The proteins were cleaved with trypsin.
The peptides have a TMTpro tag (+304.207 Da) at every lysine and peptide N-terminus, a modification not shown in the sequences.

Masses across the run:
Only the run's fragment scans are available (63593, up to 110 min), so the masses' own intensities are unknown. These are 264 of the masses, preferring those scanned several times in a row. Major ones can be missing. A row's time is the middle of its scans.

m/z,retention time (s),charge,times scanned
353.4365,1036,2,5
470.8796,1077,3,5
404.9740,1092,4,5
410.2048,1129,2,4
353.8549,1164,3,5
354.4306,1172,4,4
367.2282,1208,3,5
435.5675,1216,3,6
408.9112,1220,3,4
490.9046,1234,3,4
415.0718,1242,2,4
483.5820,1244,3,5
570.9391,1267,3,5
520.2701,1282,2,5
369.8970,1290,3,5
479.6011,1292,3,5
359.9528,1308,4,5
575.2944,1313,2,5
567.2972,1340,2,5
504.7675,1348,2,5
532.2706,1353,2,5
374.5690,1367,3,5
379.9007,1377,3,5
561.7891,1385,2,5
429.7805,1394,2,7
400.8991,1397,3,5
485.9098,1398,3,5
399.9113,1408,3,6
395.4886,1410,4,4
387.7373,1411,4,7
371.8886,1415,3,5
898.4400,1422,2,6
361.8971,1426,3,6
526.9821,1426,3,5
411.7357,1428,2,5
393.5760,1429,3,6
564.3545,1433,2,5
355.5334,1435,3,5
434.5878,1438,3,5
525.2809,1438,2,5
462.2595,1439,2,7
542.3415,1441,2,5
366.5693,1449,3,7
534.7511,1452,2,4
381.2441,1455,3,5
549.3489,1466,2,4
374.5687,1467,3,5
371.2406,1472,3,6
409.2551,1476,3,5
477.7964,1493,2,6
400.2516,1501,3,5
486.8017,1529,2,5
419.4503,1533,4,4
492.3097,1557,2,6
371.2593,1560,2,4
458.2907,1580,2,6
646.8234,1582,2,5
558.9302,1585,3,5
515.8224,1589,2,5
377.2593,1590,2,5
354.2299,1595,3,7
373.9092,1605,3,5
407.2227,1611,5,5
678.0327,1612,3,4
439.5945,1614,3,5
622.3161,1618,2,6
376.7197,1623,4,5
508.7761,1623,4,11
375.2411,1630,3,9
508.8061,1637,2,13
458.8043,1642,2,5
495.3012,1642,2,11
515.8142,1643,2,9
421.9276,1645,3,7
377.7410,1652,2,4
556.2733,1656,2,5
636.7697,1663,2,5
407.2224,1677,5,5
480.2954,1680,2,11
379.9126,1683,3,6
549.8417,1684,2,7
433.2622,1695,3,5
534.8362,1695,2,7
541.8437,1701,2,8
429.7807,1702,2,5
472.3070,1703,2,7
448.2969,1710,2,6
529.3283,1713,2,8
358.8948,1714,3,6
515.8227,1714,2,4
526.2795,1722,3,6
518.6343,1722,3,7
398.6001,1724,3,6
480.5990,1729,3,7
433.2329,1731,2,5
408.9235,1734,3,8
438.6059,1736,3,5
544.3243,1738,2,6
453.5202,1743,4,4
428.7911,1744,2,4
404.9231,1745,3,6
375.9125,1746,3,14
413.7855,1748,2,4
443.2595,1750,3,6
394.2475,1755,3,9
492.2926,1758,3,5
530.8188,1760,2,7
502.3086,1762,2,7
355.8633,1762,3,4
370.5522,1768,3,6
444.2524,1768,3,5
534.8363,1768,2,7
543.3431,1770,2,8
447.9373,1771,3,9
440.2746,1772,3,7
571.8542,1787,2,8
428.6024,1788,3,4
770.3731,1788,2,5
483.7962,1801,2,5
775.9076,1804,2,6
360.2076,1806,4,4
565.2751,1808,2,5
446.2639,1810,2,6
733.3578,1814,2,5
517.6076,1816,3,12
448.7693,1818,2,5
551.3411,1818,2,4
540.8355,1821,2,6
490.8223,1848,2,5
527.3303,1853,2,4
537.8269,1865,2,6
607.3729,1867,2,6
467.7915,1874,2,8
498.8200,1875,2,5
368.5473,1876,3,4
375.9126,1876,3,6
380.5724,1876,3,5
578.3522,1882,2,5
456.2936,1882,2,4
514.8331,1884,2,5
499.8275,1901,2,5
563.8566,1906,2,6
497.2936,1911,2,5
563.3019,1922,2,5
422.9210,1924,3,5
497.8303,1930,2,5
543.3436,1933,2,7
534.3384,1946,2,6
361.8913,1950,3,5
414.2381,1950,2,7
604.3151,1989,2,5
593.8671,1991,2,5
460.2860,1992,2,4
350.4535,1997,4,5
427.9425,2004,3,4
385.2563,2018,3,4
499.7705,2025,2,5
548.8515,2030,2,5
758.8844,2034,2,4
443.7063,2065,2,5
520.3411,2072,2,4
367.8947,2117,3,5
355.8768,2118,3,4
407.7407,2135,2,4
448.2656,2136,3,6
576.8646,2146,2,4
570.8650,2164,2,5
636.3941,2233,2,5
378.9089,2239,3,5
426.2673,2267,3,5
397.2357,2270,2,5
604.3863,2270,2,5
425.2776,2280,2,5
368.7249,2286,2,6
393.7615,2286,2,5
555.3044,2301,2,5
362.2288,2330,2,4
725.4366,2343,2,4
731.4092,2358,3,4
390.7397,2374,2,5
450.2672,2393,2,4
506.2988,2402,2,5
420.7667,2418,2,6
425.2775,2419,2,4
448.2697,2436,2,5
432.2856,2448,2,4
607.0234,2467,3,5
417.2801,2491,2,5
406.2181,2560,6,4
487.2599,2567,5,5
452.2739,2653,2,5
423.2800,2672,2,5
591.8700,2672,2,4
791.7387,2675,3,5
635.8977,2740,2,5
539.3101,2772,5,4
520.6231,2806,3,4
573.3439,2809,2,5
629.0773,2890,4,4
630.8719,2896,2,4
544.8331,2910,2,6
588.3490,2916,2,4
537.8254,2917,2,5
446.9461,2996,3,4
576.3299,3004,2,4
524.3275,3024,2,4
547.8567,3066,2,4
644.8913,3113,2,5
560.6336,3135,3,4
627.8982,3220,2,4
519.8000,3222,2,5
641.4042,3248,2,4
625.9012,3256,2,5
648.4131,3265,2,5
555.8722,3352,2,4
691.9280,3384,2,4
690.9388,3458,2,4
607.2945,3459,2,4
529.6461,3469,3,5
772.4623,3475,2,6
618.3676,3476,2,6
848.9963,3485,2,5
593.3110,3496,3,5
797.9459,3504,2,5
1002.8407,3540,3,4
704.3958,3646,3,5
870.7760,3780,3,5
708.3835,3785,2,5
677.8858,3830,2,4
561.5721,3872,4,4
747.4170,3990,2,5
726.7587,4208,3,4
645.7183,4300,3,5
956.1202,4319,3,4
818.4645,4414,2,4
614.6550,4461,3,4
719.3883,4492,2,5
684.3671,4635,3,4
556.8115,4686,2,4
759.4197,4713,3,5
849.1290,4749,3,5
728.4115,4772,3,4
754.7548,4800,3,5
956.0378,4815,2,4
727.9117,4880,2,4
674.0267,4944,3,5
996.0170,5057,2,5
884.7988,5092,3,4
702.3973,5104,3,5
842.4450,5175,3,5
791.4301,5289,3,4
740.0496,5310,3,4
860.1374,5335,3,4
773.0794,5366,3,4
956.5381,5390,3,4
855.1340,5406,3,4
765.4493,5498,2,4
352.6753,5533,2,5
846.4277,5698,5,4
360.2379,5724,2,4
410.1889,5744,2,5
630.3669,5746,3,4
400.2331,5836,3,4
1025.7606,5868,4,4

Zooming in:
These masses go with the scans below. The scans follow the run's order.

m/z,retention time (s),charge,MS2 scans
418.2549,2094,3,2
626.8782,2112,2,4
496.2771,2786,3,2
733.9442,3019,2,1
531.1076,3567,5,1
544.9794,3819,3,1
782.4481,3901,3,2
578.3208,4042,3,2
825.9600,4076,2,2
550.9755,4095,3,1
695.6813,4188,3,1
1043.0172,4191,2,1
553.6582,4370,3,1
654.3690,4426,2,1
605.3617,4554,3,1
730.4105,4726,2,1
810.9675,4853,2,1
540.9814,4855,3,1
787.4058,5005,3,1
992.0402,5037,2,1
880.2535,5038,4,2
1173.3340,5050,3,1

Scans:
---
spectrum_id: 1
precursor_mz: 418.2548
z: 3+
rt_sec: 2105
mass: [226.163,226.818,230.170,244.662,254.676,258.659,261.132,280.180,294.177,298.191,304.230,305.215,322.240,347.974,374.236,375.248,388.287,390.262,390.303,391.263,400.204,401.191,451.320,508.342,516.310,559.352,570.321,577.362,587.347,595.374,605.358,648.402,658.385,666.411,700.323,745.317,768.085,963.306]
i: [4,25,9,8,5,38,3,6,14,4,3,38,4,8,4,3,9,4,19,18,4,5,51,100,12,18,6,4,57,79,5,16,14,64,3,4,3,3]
Ions assigned: 451.320: y1 | 226.163: y1^2 | 508.342: y2 | 254.676: y2^2 | 595.374: y3 | 298.191: y3^2 | 666.411: y4 | 516.310: b2 | 587.347: b3 | 658.385: b4 | 577.362: y3-H2O | 648.402: y4-H2O | 570.321: b3-NH3 | 391.263: a1 | 559.352: a3 | 305.215: tag ion
Sequence: NPAASGK
Assignment confidence: 0.99

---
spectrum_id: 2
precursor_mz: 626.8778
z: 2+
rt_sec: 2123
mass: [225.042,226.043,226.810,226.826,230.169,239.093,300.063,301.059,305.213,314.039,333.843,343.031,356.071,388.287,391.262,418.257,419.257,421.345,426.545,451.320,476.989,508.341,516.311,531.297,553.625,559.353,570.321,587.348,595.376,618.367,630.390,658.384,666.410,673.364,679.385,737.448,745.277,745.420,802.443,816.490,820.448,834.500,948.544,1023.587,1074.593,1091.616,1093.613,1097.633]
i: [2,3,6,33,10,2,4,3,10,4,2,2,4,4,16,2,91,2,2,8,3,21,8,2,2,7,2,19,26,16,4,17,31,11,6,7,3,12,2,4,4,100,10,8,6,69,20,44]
The same neutral mass as scan 1, in a different charge state and at about the same time. The peaks in common include that scan's b2, b3, b4, y1, y2, y3 and y4.
Ions assigned: 451.320: y1 | 508.341: y2 | 595.376: y3 | 666.410: y4 | 737.448: y5 | 834.500: y6 | 419.257: b1 | 516.311: b2 | 587.348: b3 | 658.384: b4 | 745.420: b5 | 802.443: b6 | 816.490: y6-H2O | 570.321: b3-NH3 | 391.262: a1 | 559.353: a3 | 630.390: a4 | 618.367: precursor-NH3^2 | 305.213: tag ion
Sequence: NPAASGK
Assignment confidence: 0.99

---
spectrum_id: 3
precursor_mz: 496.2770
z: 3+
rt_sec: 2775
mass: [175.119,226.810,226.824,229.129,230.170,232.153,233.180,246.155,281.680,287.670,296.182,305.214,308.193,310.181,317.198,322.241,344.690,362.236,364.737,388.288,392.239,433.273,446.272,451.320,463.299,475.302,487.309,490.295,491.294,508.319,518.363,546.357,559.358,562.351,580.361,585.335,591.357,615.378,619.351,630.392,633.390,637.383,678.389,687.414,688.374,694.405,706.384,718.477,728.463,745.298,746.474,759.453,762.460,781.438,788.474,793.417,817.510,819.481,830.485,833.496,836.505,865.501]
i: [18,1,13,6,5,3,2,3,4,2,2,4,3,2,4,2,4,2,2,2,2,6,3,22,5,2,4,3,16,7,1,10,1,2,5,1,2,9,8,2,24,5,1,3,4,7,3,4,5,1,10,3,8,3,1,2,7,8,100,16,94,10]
Ions assigned: 451.320: y1 | 580.361: y2 | 637.383: y3 | 694.405: y4 | 781.438: y5 | 491.294: b1 | 619.351: b2 | 706.384: b3 | 793.417: b4 | 562.351: y2-H2O | 281.680: y2-H2O^2 | 688.374: b3-H2O | 463.299: a1 | 591.357: a2 | 678.389: a3 | 305.214: tag ion
Sequence: WQSSGGEK
Assignment confidence: 0.99

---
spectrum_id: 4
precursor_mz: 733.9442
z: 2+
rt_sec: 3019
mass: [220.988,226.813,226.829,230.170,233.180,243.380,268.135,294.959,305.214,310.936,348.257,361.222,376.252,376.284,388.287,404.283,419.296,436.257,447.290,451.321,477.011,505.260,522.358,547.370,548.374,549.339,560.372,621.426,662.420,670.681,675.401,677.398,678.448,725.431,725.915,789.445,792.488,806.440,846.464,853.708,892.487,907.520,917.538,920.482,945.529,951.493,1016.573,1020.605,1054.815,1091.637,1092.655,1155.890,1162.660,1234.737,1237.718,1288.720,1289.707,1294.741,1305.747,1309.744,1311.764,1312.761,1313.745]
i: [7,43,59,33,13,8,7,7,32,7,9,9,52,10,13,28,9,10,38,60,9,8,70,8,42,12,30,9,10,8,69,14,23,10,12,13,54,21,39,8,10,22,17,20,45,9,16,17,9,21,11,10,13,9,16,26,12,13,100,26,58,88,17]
Ions assigned: 451.321: y1 | 522.358: y2 | 621.426: y3 | 678.448: y4 | 792.488: y5 | 907.520: y6 | 1020.605: y7 | 1091.637: y8 | 376.252: b1 | 447.290: b2 | 560.372: b3 | 675.401: b4 | 789.445: b5 | 846.464: b6 | 945.529: b7 | 1016.573: b8 | 348.257: a1 | 419.296: a2 | 917.538: a7 | 725.431: precursor-NH3^2 | 305.214: tag ion
Sequence: AALDNGVAK
Assignment confidence: 0.99

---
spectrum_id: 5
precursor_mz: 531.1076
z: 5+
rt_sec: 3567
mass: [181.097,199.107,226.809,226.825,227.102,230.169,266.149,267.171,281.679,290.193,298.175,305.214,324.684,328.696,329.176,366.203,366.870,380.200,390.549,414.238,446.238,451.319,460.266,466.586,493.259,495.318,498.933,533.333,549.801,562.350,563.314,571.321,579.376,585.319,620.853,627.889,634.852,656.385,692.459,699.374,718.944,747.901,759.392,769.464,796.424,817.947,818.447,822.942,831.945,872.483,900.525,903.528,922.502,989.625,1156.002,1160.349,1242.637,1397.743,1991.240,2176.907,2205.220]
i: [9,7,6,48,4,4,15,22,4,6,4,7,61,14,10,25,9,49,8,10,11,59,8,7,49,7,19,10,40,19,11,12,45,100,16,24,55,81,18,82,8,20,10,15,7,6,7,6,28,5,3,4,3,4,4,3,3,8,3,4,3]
Ions assigned: 451.319: y1 | 579.376: y2 | 290.193: y2^2 | 692.459: y3 | 989.625: y6 | 495.318: y6^2 | 627.889: y9^2 | 493.259: b6^2 | 329.176: b6^3 | 549.801: b7^2 | 366.870: b7^3 | 585.319: b8^2 | 390.549: b8^3 | 634.852: b9^2 | 1397.743: b10 | 699.374: b10^2 | 466.586: b10^3 | 747.901: b11^2 | 498.933: b11^3 | 796.424: b12^2 | 831.945: b13^2 | 562.350: y2-NH3 | 281.679: y2-NH3^2 | 822.942: b13-H2O^2 | 181.097: PT-H2O internal | 199.107: PT internal | 227.102: EP internal | 266.149: PPA internal | 298.175: PTV internal | 563.314: PPAPTV internal | 305.214: tag ion
Sequence: TGNRHDLAVEPPAPTVLQK
Assignment confidence: 0.99

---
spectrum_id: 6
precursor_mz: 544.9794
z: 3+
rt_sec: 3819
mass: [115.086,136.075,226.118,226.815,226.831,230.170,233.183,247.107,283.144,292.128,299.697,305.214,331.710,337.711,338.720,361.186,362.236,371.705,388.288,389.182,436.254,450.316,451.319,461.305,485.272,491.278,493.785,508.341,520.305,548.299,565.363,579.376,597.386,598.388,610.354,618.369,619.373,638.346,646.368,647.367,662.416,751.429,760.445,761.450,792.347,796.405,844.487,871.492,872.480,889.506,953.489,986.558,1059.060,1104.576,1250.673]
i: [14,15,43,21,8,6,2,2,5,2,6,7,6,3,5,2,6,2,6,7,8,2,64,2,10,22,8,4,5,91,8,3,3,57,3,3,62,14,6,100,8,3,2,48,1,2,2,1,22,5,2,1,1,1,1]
Ions assigned: 451.319: y1 | 598.388: y2 | 299.697: y2^2 | 761.450: y3 | 889.506: y4 | 986.558: y5 | 493.785: y5^2 | 362.236: b1 | 491.278: b2 | 548.299: b3 | 647.367: b4 | 872.480: b6 | 485.272: y5-NH3^2 | 520.305: a3 | 619.373: a4 | 844.487: a6 | 226.118: PQ internal | 292.128: QY internal | 389.182: PQY internal | 136.075: immonium Y | 305.214: tag ion
Sequence: GEGVPQYFK
Assignment confidence: 0.99

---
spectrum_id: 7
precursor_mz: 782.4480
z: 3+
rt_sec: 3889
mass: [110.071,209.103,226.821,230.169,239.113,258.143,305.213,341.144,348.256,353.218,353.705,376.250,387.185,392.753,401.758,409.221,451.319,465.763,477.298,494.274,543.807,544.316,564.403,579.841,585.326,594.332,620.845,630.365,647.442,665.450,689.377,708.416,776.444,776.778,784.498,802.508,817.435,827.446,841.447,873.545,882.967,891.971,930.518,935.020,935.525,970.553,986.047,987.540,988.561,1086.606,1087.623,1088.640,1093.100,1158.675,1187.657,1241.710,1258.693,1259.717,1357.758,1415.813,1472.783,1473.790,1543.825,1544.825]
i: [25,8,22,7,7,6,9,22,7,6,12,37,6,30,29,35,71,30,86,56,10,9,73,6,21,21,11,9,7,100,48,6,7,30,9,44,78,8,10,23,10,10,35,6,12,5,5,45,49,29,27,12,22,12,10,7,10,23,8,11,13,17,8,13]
Ions assigned: 451.319: y1 | 564.403: y2 | 665.450: y3 | 802.508: y4 | 401.758: y4^2 | 873.545: y5 | 1158.675: y8 | 579.841: y8^2 | 1259.717: y9 | 630.365: y9^2 | 1415.813: y11 | 708.416: y11^2 | 935.020: y15^2 | 376.250: b1 | 477.298: b2 | 689.377: b4 | 817.435: b5 | 930.518: b6 | 987.540: b7 | 1086.606: b8 | 1187.657: b9 | 1258.693: b10 | 1357.758: b11 | 1472.783: b12 | 1543.825: b13 | 647.442: y3-H2O | 784.498: y4-H2O | 392.753: y4-H2O^2 | 970.553: y6-H2O | 1241.710: y9-H2O | 348.256: a1 | 776.444: precursor-H2O^3 | 776.778: precursor-NH3^3 | 209.103: AH internal | 239.113: HT internal | 258.143: GVT internal | 341.144: PDQ internal | 387.185: TAVD internal | 110.071: immonium H | 305.213: tag ion | 935.525: y15^2 M+1 | 1473.790: b12 M+1 | 1544.825: b13 M+1
Sequence: ATPDQLGVTAVDAHTLK
Assignment confidence: 0.99

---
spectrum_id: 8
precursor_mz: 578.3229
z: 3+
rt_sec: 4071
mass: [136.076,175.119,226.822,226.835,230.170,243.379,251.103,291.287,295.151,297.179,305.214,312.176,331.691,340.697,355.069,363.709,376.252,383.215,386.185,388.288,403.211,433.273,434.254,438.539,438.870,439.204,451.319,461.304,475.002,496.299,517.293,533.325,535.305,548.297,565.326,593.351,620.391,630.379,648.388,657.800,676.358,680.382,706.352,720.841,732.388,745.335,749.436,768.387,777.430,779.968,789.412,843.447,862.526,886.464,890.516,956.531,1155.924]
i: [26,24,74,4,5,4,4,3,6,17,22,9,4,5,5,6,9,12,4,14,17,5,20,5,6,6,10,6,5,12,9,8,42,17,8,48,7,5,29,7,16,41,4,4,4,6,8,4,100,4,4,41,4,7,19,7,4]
Ions assigned: 175.119: y1 | 312.176: y2 | 383.215: y3 | 496.299: y4 | 593.351: y5 | 297.179: y5^2 | 680.382: y6 | 340.697: y6^2 | 843.447: y7 | 956.531: y8 | 434.254: b1 | 535.305: b2 | 648.388: b3 | 777.430: b4 | 890.516: b5 | 295.151: y2-NH3 | 331.691: y6-H2O^2 | 517.293: b2-H2O | 630.379: b3-H2O | 620.391: a3 | 749.436: a4 | 251.103: YS internal | 136.076: immonium Y | 305.214: tag ion
Sequence: ETLEIYSPLAHR
Assignment confidence: 0.99

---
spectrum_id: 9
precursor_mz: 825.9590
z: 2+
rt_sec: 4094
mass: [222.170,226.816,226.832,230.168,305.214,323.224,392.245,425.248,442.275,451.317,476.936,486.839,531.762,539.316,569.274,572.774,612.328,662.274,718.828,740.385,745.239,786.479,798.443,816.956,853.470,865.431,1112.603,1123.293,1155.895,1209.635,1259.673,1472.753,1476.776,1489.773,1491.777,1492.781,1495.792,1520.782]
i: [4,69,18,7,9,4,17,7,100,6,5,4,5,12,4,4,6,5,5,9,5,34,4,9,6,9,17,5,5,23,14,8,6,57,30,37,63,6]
Ions assigned: 442.275: y4 | 798.443: y7 | 1259.673: y11 | 392.245: b1 | 612.328: b3 | 740.385: b4 | 853.470: b5 | 1209.635: b8 | 425.248: y4-NH3 | 816.956: precursor-H2O^2 | 305.214: tag ion
Sequence: SGYQLQLDGPLR
Assignment confidence: 0.99

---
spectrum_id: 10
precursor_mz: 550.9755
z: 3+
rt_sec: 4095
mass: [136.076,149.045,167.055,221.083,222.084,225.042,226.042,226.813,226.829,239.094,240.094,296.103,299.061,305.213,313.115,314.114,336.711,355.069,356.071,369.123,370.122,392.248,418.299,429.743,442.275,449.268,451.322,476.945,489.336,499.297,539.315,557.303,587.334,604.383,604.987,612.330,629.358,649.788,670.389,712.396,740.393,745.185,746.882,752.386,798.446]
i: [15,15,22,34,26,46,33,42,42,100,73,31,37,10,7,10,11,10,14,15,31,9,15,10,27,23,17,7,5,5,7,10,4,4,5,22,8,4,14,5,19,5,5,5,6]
The same neutral mass as scan 9, at another charge and at about the same time. Recurring here: scan 9's b1, b3, b4, y4 and y7.
Ions assigned: 442.275: y4 | 557.303: y5 | 670.389: y6 | 798.446: y7 | 392.248: b1 | 449.268: b2 | 612.330: b3 | 740.393: b4 | 712.396: a4 | 136.076: immonium Y | 305.213: tag ion
Sequence: SGYQLQLDGPLR
Assignment confidence: 0.99

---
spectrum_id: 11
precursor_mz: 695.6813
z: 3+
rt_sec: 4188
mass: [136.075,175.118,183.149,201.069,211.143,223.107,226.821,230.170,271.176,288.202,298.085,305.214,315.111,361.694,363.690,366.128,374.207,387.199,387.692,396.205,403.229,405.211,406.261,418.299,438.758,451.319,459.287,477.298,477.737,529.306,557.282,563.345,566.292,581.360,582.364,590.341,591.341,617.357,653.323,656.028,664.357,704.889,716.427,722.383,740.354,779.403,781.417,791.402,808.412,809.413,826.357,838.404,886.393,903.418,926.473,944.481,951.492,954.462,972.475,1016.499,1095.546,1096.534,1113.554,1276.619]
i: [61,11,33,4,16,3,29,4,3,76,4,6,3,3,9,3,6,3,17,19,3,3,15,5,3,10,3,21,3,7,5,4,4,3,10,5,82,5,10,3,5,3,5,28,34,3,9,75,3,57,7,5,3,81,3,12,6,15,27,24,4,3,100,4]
Ions assigned: 175.118: y1 | 288.202: y2 | 403.229: y3 | 566.292: y4 | 653.323: y5 | 740.354: y6 | 903.418: y7 | 1016.499: y8 | 1113.554: y9 | 557.282: y9^2 | 1276.619: y10 | 406.261: b1 | 477.298: b2 | 591.341: b3 | 722.383: b4 | 809.413: b5 | 972.475: b6 | 271.176: y2-NH3 | 886.393: y7-NH3 | 1095.546: y9-H2O | 1096.534: y9-NH3 | 459.287: b2-H2O | 791.402: b5-H2O | 954.462: b6-H2O | 563.345: a3 | 781.417: a5 | 944.481: a6 | 183.149: PI-CO internal | 211.143: PI internal | 366.128: SYD internal | 374.207: YPI internal | 136.075: immonium Y | 305.214: tag ion
Sequence: TANMSYPIYSSYDIR
Assignment confidence: 0.99
Likely interfering peptide: APSGVYGTVIDAQVYSR (3+, m/z 696.37): 617.357: b4 | 716.427: b5 | 838.404: y7 | 951.492: y8

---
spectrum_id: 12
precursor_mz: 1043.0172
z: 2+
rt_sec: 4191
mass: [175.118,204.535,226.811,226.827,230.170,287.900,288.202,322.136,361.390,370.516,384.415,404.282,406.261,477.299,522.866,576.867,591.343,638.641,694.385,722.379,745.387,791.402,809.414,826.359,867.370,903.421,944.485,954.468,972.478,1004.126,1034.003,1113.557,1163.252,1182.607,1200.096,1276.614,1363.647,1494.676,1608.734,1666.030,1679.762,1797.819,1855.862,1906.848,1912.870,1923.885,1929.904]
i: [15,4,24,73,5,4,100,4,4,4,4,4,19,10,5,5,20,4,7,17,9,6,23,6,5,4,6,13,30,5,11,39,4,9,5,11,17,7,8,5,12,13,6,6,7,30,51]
Same neutral mass as scan 11, in a different charge state and at about the same time. Recurring here: scan 11's b4, b5, b6, y1, y2, y7, y9 and y10.
Ions assigned: 175.118: y1 | 288.202: y2 | 903.421: y7 | 1113.557: y9 | 1276.614: y10 | 1363.647: y11 | 1494.676: y12 | 1608.734: y13 | 1679.762: y14 | 406.261: b1 | 477.299: b2 | 591.343: b3 | 722.379: b4 | 809.414: b5 | 972.478: b6 | 1182.607: b8 | 1797.819: b13 | 791.402: b5-H2O | 954.468: b6-H2O | 694.385: a4 | 944.485: a6 | 1034.003: precursor-H2O^2
Sequence: TANMSYPIYSSYDIR
Assignment confidence: 0.99

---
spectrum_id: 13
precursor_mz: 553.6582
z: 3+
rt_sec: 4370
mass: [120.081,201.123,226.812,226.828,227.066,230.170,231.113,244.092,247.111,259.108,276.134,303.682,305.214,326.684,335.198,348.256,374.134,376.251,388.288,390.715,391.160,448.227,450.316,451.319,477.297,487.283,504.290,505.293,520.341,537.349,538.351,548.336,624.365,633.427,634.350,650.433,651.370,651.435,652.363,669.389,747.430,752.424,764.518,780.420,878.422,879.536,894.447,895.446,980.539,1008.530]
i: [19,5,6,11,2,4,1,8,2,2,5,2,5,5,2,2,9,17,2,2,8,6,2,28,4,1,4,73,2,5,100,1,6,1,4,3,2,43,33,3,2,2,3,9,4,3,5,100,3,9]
Ions assigned: 451.319: y1 | 538.351: y2 | 651.435: y3 | 764.518: y4 | 376.251: b1 | 505.293: b2 | 652.363: b3 | 780.420: b4 | 895.446: b5 | 1008.530: b6 | 520.341: y2-H2O | 633.427: y3-H2O | 487.283: b2-H2O | 634.350: b3-H2O | 878.422: b5-NH3 | 348.256: a1 | 477.297: a2 | 624.365: a3 | 752.424: a4 | 980.539: a6 | 201.123: IS internal | 244.092: QD internal | 276.134: FQ internal | 391.160: FQD internal | 120.081: immonium F | 305.214: tag ion
Sequence: AEFQDIISK
Assignment confidence: 0.99

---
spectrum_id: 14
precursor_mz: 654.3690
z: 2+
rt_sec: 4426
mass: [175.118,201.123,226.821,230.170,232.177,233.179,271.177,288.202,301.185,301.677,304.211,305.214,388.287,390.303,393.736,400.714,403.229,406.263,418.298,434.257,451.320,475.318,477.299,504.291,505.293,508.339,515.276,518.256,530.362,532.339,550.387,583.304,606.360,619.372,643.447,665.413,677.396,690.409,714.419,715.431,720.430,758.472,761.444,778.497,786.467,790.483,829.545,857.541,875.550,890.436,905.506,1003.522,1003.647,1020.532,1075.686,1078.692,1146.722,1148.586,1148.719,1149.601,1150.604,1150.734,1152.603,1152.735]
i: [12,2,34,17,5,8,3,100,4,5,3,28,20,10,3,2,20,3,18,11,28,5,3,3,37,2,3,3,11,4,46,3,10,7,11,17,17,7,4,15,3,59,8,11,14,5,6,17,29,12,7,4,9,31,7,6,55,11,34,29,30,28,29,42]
Ions assigned: 175.118: y1 | 288.202: y2 | 403.229: y3 | 518.256: y4 | 890.436: y8 | 418.298: b1 | 475.318: b2 | 606.360: b3 | 677.396: b4 | 790.483: b5 | 905.506: b6 | 1020.532: b7 | 271.177: y2-NH3 | 390.303: a1 | 305.214: tag ion
Sequence: IGMAIDDLR
Assignment confidence: 0.99

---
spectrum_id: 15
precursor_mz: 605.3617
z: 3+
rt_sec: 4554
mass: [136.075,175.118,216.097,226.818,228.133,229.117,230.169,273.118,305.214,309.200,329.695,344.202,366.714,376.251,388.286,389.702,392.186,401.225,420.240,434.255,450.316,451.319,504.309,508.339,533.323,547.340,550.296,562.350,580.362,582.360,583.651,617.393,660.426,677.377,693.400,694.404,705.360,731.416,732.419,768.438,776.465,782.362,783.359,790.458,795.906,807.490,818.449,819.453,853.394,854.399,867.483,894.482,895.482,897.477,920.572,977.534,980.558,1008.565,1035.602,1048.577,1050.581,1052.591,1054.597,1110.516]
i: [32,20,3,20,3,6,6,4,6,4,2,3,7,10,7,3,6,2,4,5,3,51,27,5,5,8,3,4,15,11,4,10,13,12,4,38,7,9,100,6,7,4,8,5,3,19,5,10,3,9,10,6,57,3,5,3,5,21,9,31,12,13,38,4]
Ions assigned: 451.319: y1 | 580.362: y2 | 694.404: y3 | 807.490: y4 | 920.572: y5 | 376.251: b1 | 504.309: b2 | 617.393: b3 | 562.350: y2-H2O | 677.377: y3-NH3 | 790.458: y4-NH3 | 136.075: immonium Y | 305.214: tag ion
Sequence: AQLNYLINEK
Assignment confidence: 0.98

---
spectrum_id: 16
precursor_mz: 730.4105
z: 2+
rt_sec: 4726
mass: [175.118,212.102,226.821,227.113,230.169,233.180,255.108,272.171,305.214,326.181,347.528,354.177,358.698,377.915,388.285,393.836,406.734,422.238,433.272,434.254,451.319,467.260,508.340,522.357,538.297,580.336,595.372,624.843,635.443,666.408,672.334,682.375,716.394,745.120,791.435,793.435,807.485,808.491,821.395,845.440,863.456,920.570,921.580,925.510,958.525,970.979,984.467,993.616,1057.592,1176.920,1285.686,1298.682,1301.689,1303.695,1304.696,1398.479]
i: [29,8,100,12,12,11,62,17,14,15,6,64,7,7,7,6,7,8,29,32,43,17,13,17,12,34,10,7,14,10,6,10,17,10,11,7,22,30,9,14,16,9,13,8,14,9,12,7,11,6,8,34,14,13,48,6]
Ions assigned: 175.118: y1 | 925.510: y7 | 434.254: b1 | 682.375: b3 | 845.440: b4 | 958.525: b5 | 1057.592: b6 | 1285.686: b8 | 305.214: tag ion
Sequence: ETFYLVIDR
Assignment confidence: 0.90

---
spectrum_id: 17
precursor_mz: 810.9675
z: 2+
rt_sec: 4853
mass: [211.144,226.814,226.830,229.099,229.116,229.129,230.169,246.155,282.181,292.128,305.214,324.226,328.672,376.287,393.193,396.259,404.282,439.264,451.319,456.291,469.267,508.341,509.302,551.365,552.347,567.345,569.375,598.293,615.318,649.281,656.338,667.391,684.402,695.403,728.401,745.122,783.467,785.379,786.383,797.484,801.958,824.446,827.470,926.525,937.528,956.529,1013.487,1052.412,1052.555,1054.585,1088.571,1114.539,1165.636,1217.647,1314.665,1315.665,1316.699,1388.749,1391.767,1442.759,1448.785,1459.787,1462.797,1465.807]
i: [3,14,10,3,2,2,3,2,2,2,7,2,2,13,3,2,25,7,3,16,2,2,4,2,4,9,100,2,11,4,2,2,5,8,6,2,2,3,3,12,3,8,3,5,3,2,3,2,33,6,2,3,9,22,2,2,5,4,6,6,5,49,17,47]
Ions assigned: 246.155: y2 | 456.291: y4 | 569.375: y5 | 684.402: y6 | 797.484: y7 | 926.525: y8 | 1054.585: y9 | 1217.647: y10 | 404.282: b1 | 567.345: b2 | 695.403: b3 | 824.446: b4 | 937.528: b5 | 1052.555: b6 | 1165.636: b7 | 229.129: y2-NH3 | 439.264: y4-NH3 | 552.347: y5-NH3 | 376.287: a1 | 801.958: precursor-H2O^2 | 211.144: LP internal | 229.116: LD internal | 282.181: PLA internal | 292.128: YQ internal | 324.226: LPL internal | 305.214: tag ion
Sequence: VYQELDLPLAR
Assignment confidence: 0.99

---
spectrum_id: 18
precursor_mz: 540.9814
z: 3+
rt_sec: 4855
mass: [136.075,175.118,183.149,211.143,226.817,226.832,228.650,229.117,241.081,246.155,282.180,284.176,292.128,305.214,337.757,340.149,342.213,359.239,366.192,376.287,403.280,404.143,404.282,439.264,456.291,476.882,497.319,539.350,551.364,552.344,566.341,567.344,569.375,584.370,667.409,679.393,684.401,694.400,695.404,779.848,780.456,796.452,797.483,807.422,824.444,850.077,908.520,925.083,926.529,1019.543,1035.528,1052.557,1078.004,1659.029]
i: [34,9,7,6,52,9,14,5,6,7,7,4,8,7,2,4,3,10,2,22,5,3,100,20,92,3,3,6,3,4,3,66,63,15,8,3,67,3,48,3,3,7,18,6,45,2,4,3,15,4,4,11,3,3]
The same neutral mass as scan 17, at another charge and at about the same time. Recurring here: scan 17's b4, b6, y2, y4, y5, y6, y7 and y8.
Ions assigned: 175.118: y1 | 246.155: y2 | 359.239: y3 | 456.291: y4 | 228.650: y4^2 | 569.375: y5 | 684.401: y6 | 797.483: y7 | 926.529: y8 | 404.282: b1 | 567.344: b2 | 695.404: b3 | 824.444: b4 | 1052.557: b6 | 342.213: y3-NH3 | 439.264: y4-NH3 | 552.344: y5-NH3 | 780.456: y7-NH3 | 908.520: y8-H2O | 807.422: b4-NH3 | 1035.528: b6-NH3 | 376.287: a1 | 539.350: a2 | 667.409: a3 | 796.452: a4 | 183.149: LP-CO internal | 211.143: LP internal | 229.117: LD internal | 282.180: PLA internal | 292.128: YQ internal | 136.075: immonium Y | 305.214: tag ion
Sequence: VYQELDLPLAR
Assignment confidence: 0.99

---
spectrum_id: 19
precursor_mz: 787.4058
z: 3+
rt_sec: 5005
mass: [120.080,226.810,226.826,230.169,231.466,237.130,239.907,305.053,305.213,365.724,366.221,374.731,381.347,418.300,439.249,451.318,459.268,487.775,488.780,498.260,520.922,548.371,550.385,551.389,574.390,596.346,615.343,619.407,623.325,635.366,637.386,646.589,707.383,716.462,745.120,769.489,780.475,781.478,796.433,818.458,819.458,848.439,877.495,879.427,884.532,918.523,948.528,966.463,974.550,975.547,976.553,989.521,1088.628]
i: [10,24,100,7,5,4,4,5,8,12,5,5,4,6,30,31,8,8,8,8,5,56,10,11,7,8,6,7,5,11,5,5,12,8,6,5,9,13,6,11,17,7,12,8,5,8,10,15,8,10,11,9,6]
Ions assigned: 707.383: y6 | 879.427: y8 | 966.463: y9 | 635.366: b4 | 877.495: b6 | 948.528: b7 | 305.213: tag ion
Sequence: ASATIEAMTTLSGDVGVNYR
Assignment confidence: 0.90

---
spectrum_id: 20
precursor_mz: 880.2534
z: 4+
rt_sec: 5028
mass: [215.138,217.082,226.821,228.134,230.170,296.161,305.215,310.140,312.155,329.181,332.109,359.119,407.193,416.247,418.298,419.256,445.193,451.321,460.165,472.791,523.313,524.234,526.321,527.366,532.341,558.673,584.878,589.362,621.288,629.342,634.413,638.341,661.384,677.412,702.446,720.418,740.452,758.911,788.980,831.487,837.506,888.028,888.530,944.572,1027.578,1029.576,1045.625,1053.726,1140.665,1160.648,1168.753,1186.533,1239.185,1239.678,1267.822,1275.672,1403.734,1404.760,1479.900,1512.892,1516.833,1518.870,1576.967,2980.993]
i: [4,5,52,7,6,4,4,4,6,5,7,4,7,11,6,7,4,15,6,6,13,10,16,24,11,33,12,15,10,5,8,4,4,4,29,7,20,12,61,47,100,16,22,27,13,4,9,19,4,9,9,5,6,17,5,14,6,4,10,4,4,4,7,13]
Ions assigned: 451.321: y1 | 1053.726: y4 | 527.366: y4^2 | 1168.753: y5 | 584.878: y5^2 | 1267.822: y6 | 634.413: y6^2 | 1479.900: y8 | 740.452: y8^2 | 788.980: y9^2 | 526.321: y9^3 | 837.506: y10^2 | 558.673: y10^3 | 888.028: y11^2 | 419.256: b1 | 532.341: b2 | 589.362: b3 | 702.446: b4 | 831.487: b5 | 944.572: b6 | 1045.625: b7 | 1160.648: b8 | 1275.672: b9 | 1403.734: b10 | 215.138: LT internal | 217.082: TD internal | 228.134: LN internal | 296.161: TPP internal | 310.140: PPD internal | 312.155: PDV internal | 329.181: NIT internal | 332.109: TDD internal | 359.119: DDQ internal | 407.193: PPPD internal | 445.193: LTDD internal | 460.165: TDDQ internal | 524.234: PPDVN(+0.98) internal | 621.288: PPPDVN(+0.98) internal | 305.215: tag ion | 888.530: y11^2 M+1
Sequence: NLGIELTDDQLNITPPPDVN(+0.98)GLKK
Assignment confidence: 0.99

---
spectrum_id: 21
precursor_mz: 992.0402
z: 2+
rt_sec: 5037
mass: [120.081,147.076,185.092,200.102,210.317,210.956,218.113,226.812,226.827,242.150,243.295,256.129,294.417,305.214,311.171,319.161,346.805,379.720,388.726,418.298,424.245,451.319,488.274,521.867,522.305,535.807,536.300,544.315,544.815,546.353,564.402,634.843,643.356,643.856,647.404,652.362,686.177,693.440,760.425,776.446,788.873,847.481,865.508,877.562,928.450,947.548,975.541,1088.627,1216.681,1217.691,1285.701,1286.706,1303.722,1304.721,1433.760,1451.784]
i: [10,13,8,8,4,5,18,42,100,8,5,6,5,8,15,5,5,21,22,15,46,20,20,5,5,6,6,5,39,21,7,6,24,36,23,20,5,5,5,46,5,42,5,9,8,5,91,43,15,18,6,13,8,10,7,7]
Ions assigned: 147.076: y1 | 218.113: y2 | 319.161: y3 | 418.298: b1 | 546.353: b2 | 647.404: b3 | 776.446: b4 | 847.481: b5 | 975.541: b6 | 1088.627: b7 | 1216.681: b8 | 1303.722: b9 | 200.102: y2-H2O | 1285.701: b9-H2O | 1433.760: b10-NH3 | 947.548: a6 | 120.081: immonium F | 305.214: tag ion | 1217.691: b8 M+1 | 1304.721: b9 M+1
Sequence: LQTEAQLQSFITTAQ
Assignment confidence: 0.99

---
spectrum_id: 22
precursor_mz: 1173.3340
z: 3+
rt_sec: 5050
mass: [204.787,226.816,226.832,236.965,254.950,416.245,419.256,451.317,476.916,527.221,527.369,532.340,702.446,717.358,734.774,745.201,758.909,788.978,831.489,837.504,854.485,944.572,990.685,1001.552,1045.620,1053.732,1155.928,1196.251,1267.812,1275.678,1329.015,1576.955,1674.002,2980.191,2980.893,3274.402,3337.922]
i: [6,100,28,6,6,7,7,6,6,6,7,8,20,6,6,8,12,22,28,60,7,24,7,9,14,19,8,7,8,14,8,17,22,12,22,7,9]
The same neutral mass as scan 20, in a different charge state and at about the same time. Shared peaks include scan 20's b7, b9, y1, y4, y4^2, y6, y9^2 and y10^2.
Ions assigned: 451.317: y1 | 1053.732: y4 | 527.369: y4^2 | 1267.812: y6 | 1576.955: y9 | 788.978: y9^2 | 1674.002: y10 | 837.504: y10^2 | 419.256: b1 | 532.340: b2 | 702.446: b4 | 831.489: b5 | 944.572: b6 | 1045.620: b7 | 1275.678: b9
Sequence: NLGIELTDDQLNITPPPDVN(+0.98)GLKK
Assignment confidence: 0.98

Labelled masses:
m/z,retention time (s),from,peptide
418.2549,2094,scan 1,NPAASGK
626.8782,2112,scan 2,NPAASGK
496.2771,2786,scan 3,WQSSGGEK
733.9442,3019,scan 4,AALDNGVAK
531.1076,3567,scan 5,TGNRHDLAVEPPAPTVLQK
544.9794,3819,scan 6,GEGVPQYFK
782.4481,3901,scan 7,ATPDQLGVTAVDAHTLK
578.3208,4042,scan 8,ETLEIYSPLAHR
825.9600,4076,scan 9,SGYQLQLDGPLR
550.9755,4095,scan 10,SGYQLQLDGPLR
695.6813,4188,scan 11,TANMSYPIYSSYDIR
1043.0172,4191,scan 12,TANMSYPIYSSYDIR
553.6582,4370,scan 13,AEFQDIISK
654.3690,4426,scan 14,IGMAIDDLR
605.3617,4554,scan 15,AQLNYLINEK
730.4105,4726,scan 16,ETFYLVIDR
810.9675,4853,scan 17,VYQELDLPLAR
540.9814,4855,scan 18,VYQELDLPLAR
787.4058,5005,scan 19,ASATIEAMTTLSGDVGVNYR
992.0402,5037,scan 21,LQTEAQLQSFITTAQ
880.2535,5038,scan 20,NLGIELTDDQLNITPPPDVN(+0.98)GLKK
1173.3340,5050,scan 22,NLGIELTDDQLNITPPPDVN(+0.98)GLKK